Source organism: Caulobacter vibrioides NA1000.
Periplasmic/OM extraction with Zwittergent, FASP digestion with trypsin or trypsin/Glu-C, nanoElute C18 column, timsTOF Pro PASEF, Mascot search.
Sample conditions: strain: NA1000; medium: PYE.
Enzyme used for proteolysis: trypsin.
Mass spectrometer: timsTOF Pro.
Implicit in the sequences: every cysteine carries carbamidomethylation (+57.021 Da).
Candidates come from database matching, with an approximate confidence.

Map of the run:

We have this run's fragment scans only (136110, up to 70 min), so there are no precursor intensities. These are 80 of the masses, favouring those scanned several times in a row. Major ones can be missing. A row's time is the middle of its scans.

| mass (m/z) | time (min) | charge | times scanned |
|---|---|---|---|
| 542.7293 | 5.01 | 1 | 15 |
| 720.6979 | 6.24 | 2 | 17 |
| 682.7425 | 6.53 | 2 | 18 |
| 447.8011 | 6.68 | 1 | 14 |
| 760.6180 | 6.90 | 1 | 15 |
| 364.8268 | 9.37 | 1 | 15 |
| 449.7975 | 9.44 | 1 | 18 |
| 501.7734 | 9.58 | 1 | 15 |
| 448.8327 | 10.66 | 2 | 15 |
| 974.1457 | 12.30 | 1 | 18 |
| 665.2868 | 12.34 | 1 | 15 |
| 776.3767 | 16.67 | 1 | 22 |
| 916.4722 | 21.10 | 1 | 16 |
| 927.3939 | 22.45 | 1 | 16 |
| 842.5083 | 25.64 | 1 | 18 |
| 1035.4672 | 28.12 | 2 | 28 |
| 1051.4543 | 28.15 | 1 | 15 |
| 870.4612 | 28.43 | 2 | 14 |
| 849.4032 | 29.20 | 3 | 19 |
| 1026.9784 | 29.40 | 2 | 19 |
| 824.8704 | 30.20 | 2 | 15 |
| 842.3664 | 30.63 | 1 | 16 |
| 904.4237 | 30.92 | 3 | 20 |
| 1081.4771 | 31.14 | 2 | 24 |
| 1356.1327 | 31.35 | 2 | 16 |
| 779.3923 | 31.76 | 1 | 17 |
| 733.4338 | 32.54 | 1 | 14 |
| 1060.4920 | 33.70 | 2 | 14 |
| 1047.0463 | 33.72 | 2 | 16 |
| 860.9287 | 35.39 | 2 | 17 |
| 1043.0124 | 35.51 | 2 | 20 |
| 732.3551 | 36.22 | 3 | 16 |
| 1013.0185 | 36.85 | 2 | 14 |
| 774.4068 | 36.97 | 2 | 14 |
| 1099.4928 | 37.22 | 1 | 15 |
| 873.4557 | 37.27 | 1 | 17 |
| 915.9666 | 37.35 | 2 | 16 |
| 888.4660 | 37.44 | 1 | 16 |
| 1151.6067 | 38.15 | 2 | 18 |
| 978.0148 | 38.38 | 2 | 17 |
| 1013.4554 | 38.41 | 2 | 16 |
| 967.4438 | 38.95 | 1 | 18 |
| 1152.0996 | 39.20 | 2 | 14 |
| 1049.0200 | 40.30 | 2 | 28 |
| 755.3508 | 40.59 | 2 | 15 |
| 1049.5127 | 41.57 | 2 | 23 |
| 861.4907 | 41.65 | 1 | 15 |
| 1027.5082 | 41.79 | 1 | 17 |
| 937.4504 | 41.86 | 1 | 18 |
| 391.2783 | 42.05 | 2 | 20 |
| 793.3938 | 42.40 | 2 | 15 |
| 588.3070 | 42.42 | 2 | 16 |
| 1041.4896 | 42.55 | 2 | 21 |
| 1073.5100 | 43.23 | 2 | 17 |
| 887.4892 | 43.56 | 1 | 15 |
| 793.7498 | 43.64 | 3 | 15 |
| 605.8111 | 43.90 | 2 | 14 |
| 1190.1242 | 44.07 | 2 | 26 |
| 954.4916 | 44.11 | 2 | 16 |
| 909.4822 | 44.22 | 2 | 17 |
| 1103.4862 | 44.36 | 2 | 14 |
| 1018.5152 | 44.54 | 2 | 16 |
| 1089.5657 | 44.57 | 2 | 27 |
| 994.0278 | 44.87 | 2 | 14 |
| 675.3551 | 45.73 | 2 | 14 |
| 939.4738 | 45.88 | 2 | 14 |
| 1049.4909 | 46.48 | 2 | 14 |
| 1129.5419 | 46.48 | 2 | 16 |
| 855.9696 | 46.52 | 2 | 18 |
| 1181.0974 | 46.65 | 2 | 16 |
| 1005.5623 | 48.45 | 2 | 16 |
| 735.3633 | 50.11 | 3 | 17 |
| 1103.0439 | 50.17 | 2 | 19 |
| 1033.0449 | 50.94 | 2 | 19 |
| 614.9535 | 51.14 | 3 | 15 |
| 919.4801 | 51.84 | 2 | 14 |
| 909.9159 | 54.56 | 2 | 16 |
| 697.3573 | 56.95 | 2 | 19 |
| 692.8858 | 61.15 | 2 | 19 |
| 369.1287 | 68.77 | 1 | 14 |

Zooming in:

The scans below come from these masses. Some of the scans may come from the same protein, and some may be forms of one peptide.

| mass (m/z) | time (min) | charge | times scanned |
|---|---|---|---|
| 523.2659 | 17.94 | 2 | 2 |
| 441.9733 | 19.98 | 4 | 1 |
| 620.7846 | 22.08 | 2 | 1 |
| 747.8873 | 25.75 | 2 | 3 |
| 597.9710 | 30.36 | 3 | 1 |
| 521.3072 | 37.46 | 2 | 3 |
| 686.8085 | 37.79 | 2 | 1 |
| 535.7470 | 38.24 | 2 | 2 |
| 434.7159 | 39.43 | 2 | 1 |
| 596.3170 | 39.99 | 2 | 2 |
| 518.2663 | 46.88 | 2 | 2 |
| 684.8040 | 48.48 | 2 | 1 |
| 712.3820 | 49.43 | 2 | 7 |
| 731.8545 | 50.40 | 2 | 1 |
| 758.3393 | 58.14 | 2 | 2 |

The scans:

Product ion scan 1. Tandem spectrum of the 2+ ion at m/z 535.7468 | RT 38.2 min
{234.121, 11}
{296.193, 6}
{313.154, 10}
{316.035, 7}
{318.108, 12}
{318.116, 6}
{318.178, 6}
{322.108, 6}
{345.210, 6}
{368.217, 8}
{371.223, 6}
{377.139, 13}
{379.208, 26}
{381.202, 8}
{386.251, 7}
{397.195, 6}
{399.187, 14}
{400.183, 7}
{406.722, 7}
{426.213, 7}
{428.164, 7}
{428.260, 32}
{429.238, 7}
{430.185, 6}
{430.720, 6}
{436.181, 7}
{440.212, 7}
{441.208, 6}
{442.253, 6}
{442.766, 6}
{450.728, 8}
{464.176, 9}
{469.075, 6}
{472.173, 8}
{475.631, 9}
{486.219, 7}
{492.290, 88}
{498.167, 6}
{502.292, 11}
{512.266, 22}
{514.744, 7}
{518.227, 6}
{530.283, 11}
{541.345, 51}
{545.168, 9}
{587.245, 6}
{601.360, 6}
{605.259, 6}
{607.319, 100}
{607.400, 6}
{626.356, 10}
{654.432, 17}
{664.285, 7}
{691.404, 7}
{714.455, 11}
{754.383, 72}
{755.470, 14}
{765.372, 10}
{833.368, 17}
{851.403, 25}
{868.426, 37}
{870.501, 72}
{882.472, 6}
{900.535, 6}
First choice: SDNFDLFGR
ID confidence: very strong, 99%
From: TonB-dependent outer membrane receptor ChvT (chvT, A0A0H3CCA6)
Ions assigned: y3+ at 379.208 | y4+ at 492.290 | y5+ at 607.319 | y6+ at 754.383 | y7+ at 868.426 | b4+ at 464.176 | y7-NH3+ at 851.403 | a4+ at 436.181 | int. LFG at 318.178

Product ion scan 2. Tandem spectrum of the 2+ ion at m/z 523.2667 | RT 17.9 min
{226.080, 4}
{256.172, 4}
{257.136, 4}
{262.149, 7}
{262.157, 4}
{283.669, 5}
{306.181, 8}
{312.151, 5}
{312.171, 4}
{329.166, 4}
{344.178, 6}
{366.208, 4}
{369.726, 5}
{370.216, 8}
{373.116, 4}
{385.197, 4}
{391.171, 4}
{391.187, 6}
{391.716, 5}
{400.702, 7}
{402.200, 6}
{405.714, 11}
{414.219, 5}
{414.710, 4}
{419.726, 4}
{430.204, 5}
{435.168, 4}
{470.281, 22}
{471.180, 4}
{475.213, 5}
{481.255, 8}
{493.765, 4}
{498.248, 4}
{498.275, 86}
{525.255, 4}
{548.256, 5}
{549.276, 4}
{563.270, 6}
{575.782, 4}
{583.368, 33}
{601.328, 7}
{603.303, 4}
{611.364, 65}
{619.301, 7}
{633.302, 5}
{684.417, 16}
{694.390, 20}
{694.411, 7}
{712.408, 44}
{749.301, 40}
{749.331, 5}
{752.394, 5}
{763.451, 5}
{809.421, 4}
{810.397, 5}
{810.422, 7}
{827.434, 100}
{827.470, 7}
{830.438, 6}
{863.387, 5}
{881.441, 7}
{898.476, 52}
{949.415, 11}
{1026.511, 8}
First choice: RVNQLTDAE
ID confidence: very strong, 99%
From: Small ribosomal subunit protein uS13 (rpsM, B8H4F6)
Ions assigned: y4+ at 435.168 | y5+ at 548.256 | b2+ at 256.172 | b3+ at 370.216 | b4+ at 498.275 | b5+ at 611.364 | b5++ at 306.181 | b6+ at 712.408 | b7+ at 827.434 | b7++ at 414.219 | b8+ at 898.476 | b4-NH3+ at 481.255 | b6-H2O+ at 694.390 | b7-H2O+ at 809.421 | b7-NH3+ at 810.422 | b7-NH3++ at 405.714 | b8-NH3+ at 881.441 | a4+ at 470.281 | a5+ at 583.368

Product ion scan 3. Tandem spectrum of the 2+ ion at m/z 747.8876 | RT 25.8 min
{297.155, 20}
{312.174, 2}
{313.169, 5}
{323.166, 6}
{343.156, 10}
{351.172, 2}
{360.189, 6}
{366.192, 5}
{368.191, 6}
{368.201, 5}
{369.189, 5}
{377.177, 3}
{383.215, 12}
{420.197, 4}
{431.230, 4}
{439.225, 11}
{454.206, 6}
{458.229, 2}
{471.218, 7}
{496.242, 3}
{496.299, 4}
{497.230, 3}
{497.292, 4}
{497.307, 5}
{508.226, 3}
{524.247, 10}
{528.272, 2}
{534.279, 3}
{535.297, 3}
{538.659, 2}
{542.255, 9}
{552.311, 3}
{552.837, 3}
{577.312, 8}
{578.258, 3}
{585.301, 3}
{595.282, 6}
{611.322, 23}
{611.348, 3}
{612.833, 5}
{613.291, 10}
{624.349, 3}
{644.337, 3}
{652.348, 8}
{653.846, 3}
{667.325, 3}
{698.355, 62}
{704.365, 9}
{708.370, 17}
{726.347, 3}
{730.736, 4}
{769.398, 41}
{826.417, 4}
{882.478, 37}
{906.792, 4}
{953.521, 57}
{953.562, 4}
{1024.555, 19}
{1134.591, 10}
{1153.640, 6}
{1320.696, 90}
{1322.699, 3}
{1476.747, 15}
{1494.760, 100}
First choice: SSPAQAALASDIAHR
ID confidence: very strong, 99%
From: Conserved hypothetical cytosolic protein (CCNA_00524, A0A0H3C5N5)
Ions assigned: y2+ at 312.174 | y3+ at 383.215 | y4+ at 496.299 | y5+ at 611.322 | y6+ at 698.355 | y7+ at 769.398 | y8+ at 882.478 | y9+ at 953.521 | y10+ at 1024.555 | y13+ at 1320.696 | y14++ at 704.365 | b4+ at 343.156 | b5+ at 471.218 | b6+ at 542.255 | b7+ at 613.291 | y3-NH3+ at 366.192 | y11-H2O+ at 1134.591 | y13-NH3++ at 652.348 | b6-H2O+ at 524.247 | b7-H2O+ at 595.282 | b8-H2O+ at 708.370 | a7+ at 585.301 | parent+ at 1494.760 | int. PAQ at 297.155 | int. PAQA at 368.191 | int. PAQAA at 439.225 | int. PAQAAL at 552.311

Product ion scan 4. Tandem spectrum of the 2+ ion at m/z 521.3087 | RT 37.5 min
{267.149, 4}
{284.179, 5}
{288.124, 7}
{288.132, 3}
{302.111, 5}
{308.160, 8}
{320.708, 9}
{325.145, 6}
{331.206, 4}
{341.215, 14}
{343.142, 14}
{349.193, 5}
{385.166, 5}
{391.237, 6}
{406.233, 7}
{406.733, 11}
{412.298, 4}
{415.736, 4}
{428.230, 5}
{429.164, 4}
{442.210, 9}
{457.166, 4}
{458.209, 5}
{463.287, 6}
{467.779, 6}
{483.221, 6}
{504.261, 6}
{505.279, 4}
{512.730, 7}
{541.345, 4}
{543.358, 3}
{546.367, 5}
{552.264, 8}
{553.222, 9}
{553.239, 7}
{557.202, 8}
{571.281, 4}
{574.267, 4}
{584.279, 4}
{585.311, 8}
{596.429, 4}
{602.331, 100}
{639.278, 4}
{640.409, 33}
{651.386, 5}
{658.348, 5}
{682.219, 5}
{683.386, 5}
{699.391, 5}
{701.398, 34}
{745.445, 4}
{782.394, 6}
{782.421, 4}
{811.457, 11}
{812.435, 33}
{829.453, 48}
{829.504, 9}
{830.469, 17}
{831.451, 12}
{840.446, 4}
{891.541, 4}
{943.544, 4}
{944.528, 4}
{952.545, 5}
First choice: VIQVPNMLK
ID confidence: very strong, 99%
From: Hpt domain-containing protein (CCNA_01278, A0A0H3C6Y4)
Ions assigned: y3+ at 391.237 | y4+ at 505.279 | y5+ at 602.331 | y6+ at 701.398 | y7+ at 829.453 | b3+ at 341.215 | b6+ at 651.386 | b7+ at 782.421 | y5-NH3+ at 585.311 | y7-NH3+ at 812.435 | int. PNM at 343.142 | int. VPNM at 442.210

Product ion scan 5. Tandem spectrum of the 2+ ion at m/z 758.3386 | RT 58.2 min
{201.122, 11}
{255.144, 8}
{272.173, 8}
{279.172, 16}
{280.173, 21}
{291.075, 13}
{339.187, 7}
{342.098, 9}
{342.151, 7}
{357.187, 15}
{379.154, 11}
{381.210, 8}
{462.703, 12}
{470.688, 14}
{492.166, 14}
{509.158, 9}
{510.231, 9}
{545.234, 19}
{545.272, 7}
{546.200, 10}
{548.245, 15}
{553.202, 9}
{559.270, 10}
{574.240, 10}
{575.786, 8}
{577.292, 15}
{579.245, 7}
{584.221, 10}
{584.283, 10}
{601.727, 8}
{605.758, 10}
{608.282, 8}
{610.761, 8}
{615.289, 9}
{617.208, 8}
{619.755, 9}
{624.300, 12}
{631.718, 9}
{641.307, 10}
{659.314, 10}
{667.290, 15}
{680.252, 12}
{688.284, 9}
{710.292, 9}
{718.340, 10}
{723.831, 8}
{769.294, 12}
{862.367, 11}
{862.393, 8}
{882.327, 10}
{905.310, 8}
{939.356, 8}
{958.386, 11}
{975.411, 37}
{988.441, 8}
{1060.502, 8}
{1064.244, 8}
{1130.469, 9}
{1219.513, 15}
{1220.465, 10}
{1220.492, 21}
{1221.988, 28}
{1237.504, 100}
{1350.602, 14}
First choice: WLGNSTSDNFDLF
ID confidence: weak, 50%
From: TonB-dependent outer membrane receptor ChvT (chvT, A0A0H3CCA6), if the peptide is right
Ions assigned: y2+ at 279.172 | b3+ at 357.187 | b6+ at 659.314 | b9+ at 975.411 | b11+ at 1237.504 | b12+ at 1350.602 | b3-H2O+ at 339.187 | b6-H2O+ at 641.307 | b9-NH3+ at 958.386 | b11-H2O+ at 1219.513 | b11-NH3+ at 1220.492 | a2+ at 272.173

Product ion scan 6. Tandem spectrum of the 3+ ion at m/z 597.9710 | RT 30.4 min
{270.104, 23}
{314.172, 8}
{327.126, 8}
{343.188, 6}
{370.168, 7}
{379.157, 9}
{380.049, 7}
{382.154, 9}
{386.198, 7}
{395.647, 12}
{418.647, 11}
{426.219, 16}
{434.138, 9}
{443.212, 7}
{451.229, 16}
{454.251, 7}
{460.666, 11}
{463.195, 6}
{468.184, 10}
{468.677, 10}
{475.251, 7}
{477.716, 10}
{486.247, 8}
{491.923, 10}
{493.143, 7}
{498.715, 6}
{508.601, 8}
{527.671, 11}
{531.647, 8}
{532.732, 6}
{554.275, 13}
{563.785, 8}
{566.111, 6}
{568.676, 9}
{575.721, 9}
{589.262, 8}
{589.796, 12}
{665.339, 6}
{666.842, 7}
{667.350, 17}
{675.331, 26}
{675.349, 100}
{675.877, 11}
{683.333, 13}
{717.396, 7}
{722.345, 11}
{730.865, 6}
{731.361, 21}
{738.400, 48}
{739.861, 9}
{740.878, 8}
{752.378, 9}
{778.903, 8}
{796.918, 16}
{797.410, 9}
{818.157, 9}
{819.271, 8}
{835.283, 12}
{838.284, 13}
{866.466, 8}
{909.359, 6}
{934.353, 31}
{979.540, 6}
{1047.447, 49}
First choice: AELEPGDTLQAIQNHR
ID confidence: strong, 90%
From: Conserved hypothetical cytosolic protein (CCNA_00524, A0A0H3C5N5)
Ions assigned: y3+ at 426.219 | y4+ at 554.275 | y6+ at 738.400 | y7+ at 866.466 | y8+ at 979.540 | y12++ at 675.349 | y13++ at 739.861 | b3+ at 314.172 | b4+ at 443.212 | y10-NH3++ at 589.796 | y12-NH3++ at 666.842 | y13-H2O++ at 730.865 | y13-NH3++ at 731.361

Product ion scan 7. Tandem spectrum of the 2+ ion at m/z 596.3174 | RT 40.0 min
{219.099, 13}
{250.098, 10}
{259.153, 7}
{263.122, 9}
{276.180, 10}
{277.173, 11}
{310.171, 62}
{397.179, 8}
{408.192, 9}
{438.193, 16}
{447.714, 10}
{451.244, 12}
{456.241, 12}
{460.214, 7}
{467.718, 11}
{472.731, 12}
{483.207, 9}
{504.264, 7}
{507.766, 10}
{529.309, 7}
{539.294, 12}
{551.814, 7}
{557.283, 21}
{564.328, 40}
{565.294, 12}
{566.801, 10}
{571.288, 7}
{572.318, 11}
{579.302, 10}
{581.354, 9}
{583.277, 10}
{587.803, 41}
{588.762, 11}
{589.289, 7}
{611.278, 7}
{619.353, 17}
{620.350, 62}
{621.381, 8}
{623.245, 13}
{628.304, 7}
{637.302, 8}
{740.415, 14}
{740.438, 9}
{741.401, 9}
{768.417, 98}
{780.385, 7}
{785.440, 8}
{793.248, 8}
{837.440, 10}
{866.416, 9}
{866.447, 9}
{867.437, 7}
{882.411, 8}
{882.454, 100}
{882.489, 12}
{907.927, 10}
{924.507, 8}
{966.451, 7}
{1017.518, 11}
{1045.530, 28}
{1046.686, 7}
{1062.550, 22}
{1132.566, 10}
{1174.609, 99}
First choice: RFFLGFNYK
ID confidence: very strong, 99%
From: TonB-dependent outer membrane receptor ChvT (chvT, A0A0H3CCA6)
Ions assigned: y2+ at 310.171 | y4+ at 571.288 | y5+ at 628.304 | y6+ at 741.401 | b3+ at 451.244 | b4+ at 564.328 | b6+ at 768.417 | b7+ at 882.454 | b8+ at 1045.530 | y5-NH3+ at 611.278 | a2+ at 276.180 | parent-NH3++ at 587.803

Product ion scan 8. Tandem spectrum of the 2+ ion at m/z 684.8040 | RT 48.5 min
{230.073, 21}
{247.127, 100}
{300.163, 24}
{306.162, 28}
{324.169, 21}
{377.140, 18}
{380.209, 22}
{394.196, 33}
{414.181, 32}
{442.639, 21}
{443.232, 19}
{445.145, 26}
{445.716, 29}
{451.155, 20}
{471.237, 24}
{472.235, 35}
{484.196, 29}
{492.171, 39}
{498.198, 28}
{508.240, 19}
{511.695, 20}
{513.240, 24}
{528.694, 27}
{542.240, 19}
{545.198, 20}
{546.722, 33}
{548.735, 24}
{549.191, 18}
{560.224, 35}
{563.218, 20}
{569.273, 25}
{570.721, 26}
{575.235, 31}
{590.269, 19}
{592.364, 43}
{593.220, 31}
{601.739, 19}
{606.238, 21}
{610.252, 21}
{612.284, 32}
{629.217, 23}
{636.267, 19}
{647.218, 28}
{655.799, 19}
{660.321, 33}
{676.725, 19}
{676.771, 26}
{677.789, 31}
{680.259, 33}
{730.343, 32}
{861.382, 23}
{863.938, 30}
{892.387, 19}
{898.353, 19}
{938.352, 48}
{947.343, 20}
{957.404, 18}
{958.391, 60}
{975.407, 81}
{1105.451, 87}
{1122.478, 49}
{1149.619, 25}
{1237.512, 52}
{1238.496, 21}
First choice: WLGNSTSDNFDL
ID confidence: weak, 60%
From: TonB-dependent outer membrane receptor ChvT (chvT, A0A0H3CCA6), if the peptide is right
Ions assigned: y2+ at 247.127 | y3+ at 394.196 | y4+ at 508.240 | b4+ at 471.237 | b8+ at 861.382 | b9+ at 975.407 | b10+ at 1122.478 | b11+ at 1237.512 | y5-NH3+ at 606.238 | b9-H2O+ at 957.404 | b9-NH3+ at 958.391 | b10-NH3+ at 1105.451 | int. DNFD at 492.171

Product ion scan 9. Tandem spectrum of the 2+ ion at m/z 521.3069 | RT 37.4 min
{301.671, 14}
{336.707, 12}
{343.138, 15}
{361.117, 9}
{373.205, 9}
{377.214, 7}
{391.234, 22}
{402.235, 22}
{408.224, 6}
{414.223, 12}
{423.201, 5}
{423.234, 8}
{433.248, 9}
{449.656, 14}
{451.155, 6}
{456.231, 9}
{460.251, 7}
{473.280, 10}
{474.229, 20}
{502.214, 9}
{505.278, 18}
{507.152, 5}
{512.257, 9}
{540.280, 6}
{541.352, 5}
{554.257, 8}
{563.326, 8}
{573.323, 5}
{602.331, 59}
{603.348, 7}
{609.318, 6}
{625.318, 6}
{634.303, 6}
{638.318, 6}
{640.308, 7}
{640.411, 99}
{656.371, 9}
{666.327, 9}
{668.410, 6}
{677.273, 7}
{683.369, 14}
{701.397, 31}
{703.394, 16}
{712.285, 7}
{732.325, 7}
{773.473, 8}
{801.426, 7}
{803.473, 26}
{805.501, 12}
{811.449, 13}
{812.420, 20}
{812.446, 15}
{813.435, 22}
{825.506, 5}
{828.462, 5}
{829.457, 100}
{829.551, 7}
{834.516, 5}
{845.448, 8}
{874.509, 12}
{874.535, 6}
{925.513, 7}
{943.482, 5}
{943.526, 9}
The same precursor as scan 4 and at about the same time. The peaks in common include scan 4's y3+, y4+, y5+, y6+ and y7+.
First choice: VIQVPNMLK
ID confidence: very strong, 99%
From: Hpt domain-containing protein (CCNA_01278, A0A0H3C6Y4)
Ions assigned: y3+ at 391.234 | y4+ at 505.278 | y5+ at 602.331 | y5++ at 301.671 | y6+ at 701.397 | y7+ at 829.457 | y8-NH3+ at 925.513

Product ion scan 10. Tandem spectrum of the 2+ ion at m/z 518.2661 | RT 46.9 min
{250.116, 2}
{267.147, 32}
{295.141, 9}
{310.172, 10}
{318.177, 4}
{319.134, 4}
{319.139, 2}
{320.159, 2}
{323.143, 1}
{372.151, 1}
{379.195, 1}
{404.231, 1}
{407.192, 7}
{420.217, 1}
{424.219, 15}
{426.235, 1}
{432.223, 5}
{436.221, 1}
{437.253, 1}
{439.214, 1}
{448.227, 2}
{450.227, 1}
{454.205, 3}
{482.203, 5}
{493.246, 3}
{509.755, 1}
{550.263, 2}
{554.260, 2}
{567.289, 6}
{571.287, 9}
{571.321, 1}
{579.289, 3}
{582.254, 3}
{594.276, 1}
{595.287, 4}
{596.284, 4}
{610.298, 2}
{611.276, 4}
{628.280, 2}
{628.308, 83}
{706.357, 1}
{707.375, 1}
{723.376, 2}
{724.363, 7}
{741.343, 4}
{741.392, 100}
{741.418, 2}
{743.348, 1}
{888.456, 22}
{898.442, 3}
Compared with scan 7, this peptide measures about 156.10 Da lighter. Recurring here: that scan's y2+, y4+, y5+ and y6+. Moved by the same mass: scan 7's b3+ to 295.141 (b2+ here).
First choice: FFLGFNYK
ID confidence: very strong, 99%
From: TonB-dependent outer membrane receptor ChvT (chvT, A0A0H3CCA6)
Ions assigned: y2+ at 310.172 | y3+ at 424.219 | y4+ at 571.287 | y5+ at 628.308 | y6+ at 741.392 | y7+ at 888.456 | b2+ at 295.141 | y3-NH3+ at 407.192 | y4-NH3+ at 554.260 | y5-NH3+ at 611.276 | y6-NH3+ at 724.363 | y7-NH3++ at 436.221 | a2+ at 267.147 | parent-NH3++ at 509.755 | int. GFN at 319.139 | int. LGFN at 432.223 | int. GFNY at 482.203

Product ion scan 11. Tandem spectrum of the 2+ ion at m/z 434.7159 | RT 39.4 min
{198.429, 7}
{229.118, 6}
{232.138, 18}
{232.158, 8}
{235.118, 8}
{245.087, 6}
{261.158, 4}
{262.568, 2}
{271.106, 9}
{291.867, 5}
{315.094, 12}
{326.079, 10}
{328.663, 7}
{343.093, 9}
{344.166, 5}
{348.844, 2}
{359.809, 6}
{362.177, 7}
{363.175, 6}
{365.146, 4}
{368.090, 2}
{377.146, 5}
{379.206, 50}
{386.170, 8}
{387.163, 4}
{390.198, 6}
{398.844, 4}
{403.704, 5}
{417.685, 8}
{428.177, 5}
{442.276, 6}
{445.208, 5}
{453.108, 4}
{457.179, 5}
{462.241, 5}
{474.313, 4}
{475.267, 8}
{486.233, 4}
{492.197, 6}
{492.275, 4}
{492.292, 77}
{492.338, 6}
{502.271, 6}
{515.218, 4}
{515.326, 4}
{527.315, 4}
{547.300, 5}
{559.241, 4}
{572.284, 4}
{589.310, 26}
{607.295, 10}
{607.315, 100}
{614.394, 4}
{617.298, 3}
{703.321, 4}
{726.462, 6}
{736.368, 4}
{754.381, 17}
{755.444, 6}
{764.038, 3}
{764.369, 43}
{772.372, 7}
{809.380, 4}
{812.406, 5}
Against scan 1, the neutral mass is about 202.06 Da lighter. Recurring here: that scan's y3+, y4+, y5+ and y6+.
First choice: NFDLFGR
ID confidence: very strong, 99%
From: TonB-dependent outer membrane receptor ChvT (chvT, A0A0H3CCA6)
Ions assigned: y2+ at 232.138 | y3+ at 379.206 | y4+ at 492.292 | y5+ at 607.315 | y6+ at 754.381 | b3+ at 377.146 | y3-NH3+ at 362.177 | y4-NH3+ at 475.267 | y5-H2O+ at 589.310 | y6-H2O+ at 736.368 | b2-NH3+ at 245.087 | int. DL at 229.118 | int. LF at 261.158

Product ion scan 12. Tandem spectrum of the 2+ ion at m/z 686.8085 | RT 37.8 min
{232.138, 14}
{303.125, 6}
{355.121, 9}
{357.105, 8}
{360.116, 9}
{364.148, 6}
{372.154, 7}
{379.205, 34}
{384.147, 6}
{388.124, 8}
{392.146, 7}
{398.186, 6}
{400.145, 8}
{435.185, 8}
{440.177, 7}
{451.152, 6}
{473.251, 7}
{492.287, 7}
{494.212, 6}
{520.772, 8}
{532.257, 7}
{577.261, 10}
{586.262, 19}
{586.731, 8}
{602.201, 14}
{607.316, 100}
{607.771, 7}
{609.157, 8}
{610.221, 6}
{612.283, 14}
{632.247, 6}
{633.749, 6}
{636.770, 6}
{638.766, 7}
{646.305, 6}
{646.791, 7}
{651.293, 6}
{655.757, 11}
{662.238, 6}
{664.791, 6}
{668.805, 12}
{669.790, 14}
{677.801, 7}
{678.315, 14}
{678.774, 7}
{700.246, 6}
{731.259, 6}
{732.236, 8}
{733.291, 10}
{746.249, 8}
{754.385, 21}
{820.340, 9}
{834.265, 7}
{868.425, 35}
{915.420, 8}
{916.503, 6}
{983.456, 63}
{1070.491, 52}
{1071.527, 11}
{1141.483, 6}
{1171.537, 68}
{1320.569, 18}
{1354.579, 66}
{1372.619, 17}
Against scan 1, this peptide measures about 302.12 Da heavier. Recurring here: scan 1's y3+, y4+, y5+, y6+ and y7+.
First choice: NSTSDNFDLFGR
ID confidence: very strong, 99%
From: TonB-dependent outer membrane receptor ChvT (chvT, A0A0H3CCA6)
Ions assigned: y2+ at 232.138 | y3+ at 379.205 | y4+ at 492.287 | y5+ at 607.316 | y6+ at 754.385 | y7+ at 868.425 | y8+ at 983.456 | y9+ at 1070.491 | y10+ at 1171.537 | y10++ at 586.262 | b3+ at 303.125 | b10+ at 1141.483 | y10-H2O++ at 577.261 | b4-H2O+ at 372.154 | b6-NH3+ at 602.201 | parent-H2O++ at 677.801

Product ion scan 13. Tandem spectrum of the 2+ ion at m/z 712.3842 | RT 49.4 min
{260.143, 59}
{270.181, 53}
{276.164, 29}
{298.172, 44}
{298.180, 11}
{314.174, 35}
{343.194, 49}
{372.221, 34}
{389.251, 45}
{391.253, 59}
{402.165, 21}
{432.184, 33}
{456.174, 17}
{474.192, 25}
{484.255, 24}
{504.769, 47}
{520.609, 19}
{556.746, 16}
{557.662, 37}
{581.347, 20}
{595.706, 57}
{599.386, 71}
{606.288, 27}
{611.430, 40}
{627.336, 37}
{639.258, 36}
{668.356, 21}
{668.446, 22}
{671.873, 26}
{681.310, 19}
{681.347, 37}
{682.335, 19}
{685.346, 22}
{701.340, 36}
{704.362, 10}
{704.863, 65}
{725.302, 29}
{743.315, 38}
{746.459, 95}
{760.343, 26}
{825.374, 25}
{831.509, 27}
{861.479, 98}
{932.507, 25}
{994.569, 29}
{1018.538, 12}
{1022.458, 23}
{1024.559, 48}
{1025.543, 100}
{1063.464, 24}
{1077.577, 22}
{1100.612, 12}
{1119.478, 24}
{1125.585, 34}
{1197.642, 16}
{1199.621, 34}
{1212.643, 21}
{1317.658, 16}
First choice: GLGATYDFPLITR
ID confidence: very strong, 99%
From: Hpt domain-containing protein (CCNA_01278, A0A0H3C6Y4)
Ions assigned: y2+ at 276.164 | y3+ at 389.251 | y5+ at 599.386 | y6+ at 746.459 | y7+ at 861.479 | y8+ at 1024.559 | y9+ at 1125.585 | y11++ at 627.336 | b8+ at 825.374 | y3-NH3+ at 372.221 | int. LGAT at 343.194

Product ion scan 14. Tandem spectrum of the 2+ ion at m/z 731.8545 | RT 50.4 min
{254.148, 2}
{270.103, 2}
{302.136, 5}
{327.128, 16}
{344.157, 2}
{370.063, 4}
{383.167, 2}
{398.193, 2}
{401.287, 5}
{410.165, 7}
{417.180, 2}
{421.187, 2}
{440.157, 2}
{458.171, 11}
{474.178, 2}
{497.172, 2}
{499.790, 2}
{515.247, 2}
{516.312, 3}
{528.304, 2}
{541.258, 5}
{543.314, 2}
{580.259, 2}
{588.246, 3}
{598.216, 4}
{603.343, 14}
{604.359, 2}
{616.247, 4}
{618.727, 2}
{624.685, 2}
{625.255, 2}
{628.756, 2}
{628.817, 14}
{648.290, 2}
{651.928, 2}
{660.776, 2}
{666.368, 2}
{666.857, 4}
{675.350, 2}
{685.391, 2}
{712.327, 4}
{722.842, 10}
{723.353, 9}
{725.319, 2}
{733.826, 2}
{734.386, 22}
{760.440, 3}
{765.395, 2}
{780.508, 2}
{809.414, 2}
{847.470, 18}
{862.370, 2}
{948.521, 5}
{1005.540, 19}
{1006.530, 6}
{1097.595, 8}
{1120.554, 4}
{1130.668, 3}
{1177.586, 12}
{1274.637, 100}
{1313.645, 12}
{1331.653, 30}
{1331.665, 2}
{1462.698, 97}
First choice: MGPGDGTLMSDLLR
ID confidence: very strong, 99%
From: Conserved hypothetical cytosolic protein (CCNA_00524, A0A0H3C5N5)
Ions assigned: y3+ at 401.287 | y4+ at 516.312 | y5+ at 603.343 | y6+ at 734.386 | y7+ at 847.470 | y8+ at 948.521 | y9+ at 1005.540 | y10+ at 1120.554 | y11+ at 1177.586 | y12+ at 1274.637 | y13+ at 1331.665 | b5+ at 458.171 | b7+ at 616.247 | y12-H2O++ at 628.817 | y13-H2O+ at 1313.645 | b5-H2O+ at 440.157 | a7+ at 588.246 | parent-H2O++ at 722.842 | parent-NH3++ at 723.353 | parent+ at 1462.698 | int. GPGD at 327.128 | int. PGDGTL at 541.258

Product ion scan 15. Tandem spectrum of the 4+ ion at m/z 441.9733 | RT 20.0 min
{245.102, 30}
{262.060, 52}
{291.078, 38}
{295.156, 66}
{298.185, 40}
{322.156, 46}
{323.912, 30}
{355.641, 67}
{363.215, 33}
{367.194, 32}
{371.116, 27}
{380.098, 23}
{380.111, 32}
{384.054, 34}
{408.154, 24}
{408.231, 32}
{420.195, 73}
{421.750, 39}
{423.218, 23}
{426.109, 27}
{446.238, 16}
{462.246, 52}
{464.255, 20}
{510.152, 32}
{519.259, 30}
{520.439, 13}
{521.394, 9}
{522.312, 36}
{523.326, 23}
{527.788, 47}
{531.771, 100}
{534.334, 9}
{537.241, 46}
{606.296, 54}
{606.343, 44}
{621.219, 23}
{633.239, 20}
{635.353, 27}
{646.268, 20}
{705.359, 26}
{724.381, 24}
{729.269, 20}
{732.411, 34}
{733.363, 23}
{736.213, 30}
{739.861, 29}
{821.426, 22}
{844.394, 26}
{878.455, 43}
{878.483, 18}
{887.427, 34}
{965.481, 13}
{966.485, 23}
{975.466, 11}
First choice: GPVGHAPSPSGPSDHLPR
ID confidence: strong, 90%
From: Conserved hypothetical cytosolic protein (CCNA_00524, A0A0H3C5N5)
Ions assigned: y4+ at 522.312 | y6+ at 724.381 | y7+ at 821.426 | y8+ at 878.455 | y9+ at 965.481 | y10++ at 531.771 | b6+ at 519.259 | b10+ at 887.427

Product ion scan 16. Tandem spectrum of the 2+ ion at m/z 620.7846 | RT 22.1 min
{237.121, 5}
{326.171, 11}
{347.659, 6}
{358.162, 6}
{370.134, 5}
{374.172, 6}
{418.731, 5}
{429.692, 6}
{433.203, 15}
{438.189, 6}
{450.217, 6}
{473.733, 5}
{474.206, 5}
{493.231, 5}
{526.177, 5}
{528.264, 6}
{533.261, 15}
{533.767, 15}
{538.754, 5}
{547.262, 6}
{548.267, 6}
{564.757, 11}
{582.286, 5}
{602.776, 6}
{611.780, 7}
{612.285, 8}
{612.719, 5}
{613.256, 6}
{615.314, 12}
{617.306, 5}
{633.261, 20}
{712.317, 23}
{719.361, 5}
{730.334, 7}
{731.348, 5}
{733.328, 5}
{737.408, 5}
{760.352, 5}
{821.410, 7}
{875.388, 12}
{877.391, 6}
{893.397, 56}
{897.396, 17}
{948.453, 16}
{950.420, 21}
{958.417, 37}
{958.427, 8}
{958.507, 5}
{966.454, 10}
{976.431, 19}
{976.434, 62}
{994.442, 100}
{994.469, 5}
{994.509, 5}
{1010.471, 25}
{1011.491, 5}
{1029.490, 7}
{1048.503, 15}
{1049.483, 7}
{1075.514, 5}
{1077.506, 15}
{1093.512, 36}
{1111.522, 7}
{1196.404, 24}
First choice: ETIDRDYTVE
ID confidence: very strong, 99%
From: Small ribosomal subunit protein uS13 (rpsM, B8H4F6)
Ions assigned: y7+ at 897.396 | y8+ at 1010.471 | y9+ at 1111.522 | b5+ at 615.314 | b6+ at 730.334 | b7+ at 893.397 | b8+ at 994.442 | b9+ at 1093.512 | b9++ at 547.262 | y4-H2O+ at 493.231 | b3-H2O+ at 326.171 | b6-H2O+ at 712.317 | b7-H2O+ at 875.388 | b8-H2O+ at 976.434 | b9-H2O+ at 1075.514 | b9-NH3++ at 538.754 | a8+ at 966.454 | parent-H2O++ at 611.780 | parent-H2O++ isotope at 612.285

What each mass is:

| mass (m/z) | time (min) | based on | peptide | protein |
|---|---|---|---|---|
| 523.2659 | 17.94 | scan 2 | RVNQLTDAE | rpsM |
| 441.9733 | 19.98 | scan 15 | GPVGHAPSPSGPSDHLPR | Conserved hypothetical cytosolic protein (A0A0H3C5N5) |
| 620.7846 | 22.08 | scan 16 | ETIDRDYTVE | rpsM |
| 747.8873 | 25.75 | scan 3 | SSPAQAALASDIAHR | Conserved hypothetical cytosolic protein (A0A0H3C5N5) |
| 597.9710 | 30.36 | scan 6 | AELEPGDTLQAIQNHR | Conserved hypothetical cytosolic protein (A0A0H3C5N5) |
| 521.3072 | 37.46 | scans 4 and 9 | VIQVPNMLK | Hpt domain-containing protein (A0A0H3C6Y4) |
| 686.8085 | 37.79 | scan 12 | NSTSDNFDLFGR | chvT |
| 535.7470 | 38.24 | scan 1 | SDNFDLFGR | chvT |
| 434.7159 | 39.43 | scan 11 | NFDLFGR | chvT |
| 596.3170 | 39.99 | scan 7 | RFFLGFNYK | chvT |
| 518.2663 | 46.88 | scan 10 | FFLGFNYK | chvT |
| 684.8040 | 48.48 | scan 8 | WLGNSTSDNFDL (uncertain) | chvT, if the peptide is right |
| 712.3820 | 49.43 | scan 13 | GLGATYDFPLITR | Hpt domain-containing protein (A0A0H3C6Y4) |
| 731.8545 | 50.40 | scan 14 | MGPGDGTLMSDLLR | Conserved hypothetical cytosolic protein (A0A0H3C5N5) |
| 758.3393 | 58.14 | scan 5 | WLGNSTSDNFDLF (uncertain) | chvT, if the peptide is right |

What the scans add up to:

- Scans 1, 7, 10, 11 and 12: 5 peptides of TonB-dependent outer membrane receptor ChvT (chvT, A0A0H3CCA6). These scans cover residues 1072-1092 of its 1093 residues. Scans 5 and 8 may belong here too.
- Scans 2 and 16: 2 peptides of Small ribosomal subunit protein uS13 (rpsM, B8H4F6). These scans cover residues 44-52 and 58-67 of its 122 residues.
- Scans 3, 6, 14 and 15: 4 peptides of Conserved hypothetical cytosolic protein (CCNA_00524, A0A0H3C5N5). These scans cover residues 83-96, 197-214, 227-241 and 257-272 of its 374 residues.
- Scans 4, 9 and 13: 2 peptides of Hpt domain-containing protein (CCNA_01278, A0A0H3C6Y4). These scans cover residues 9-17 and 85-97 of its 162 residues.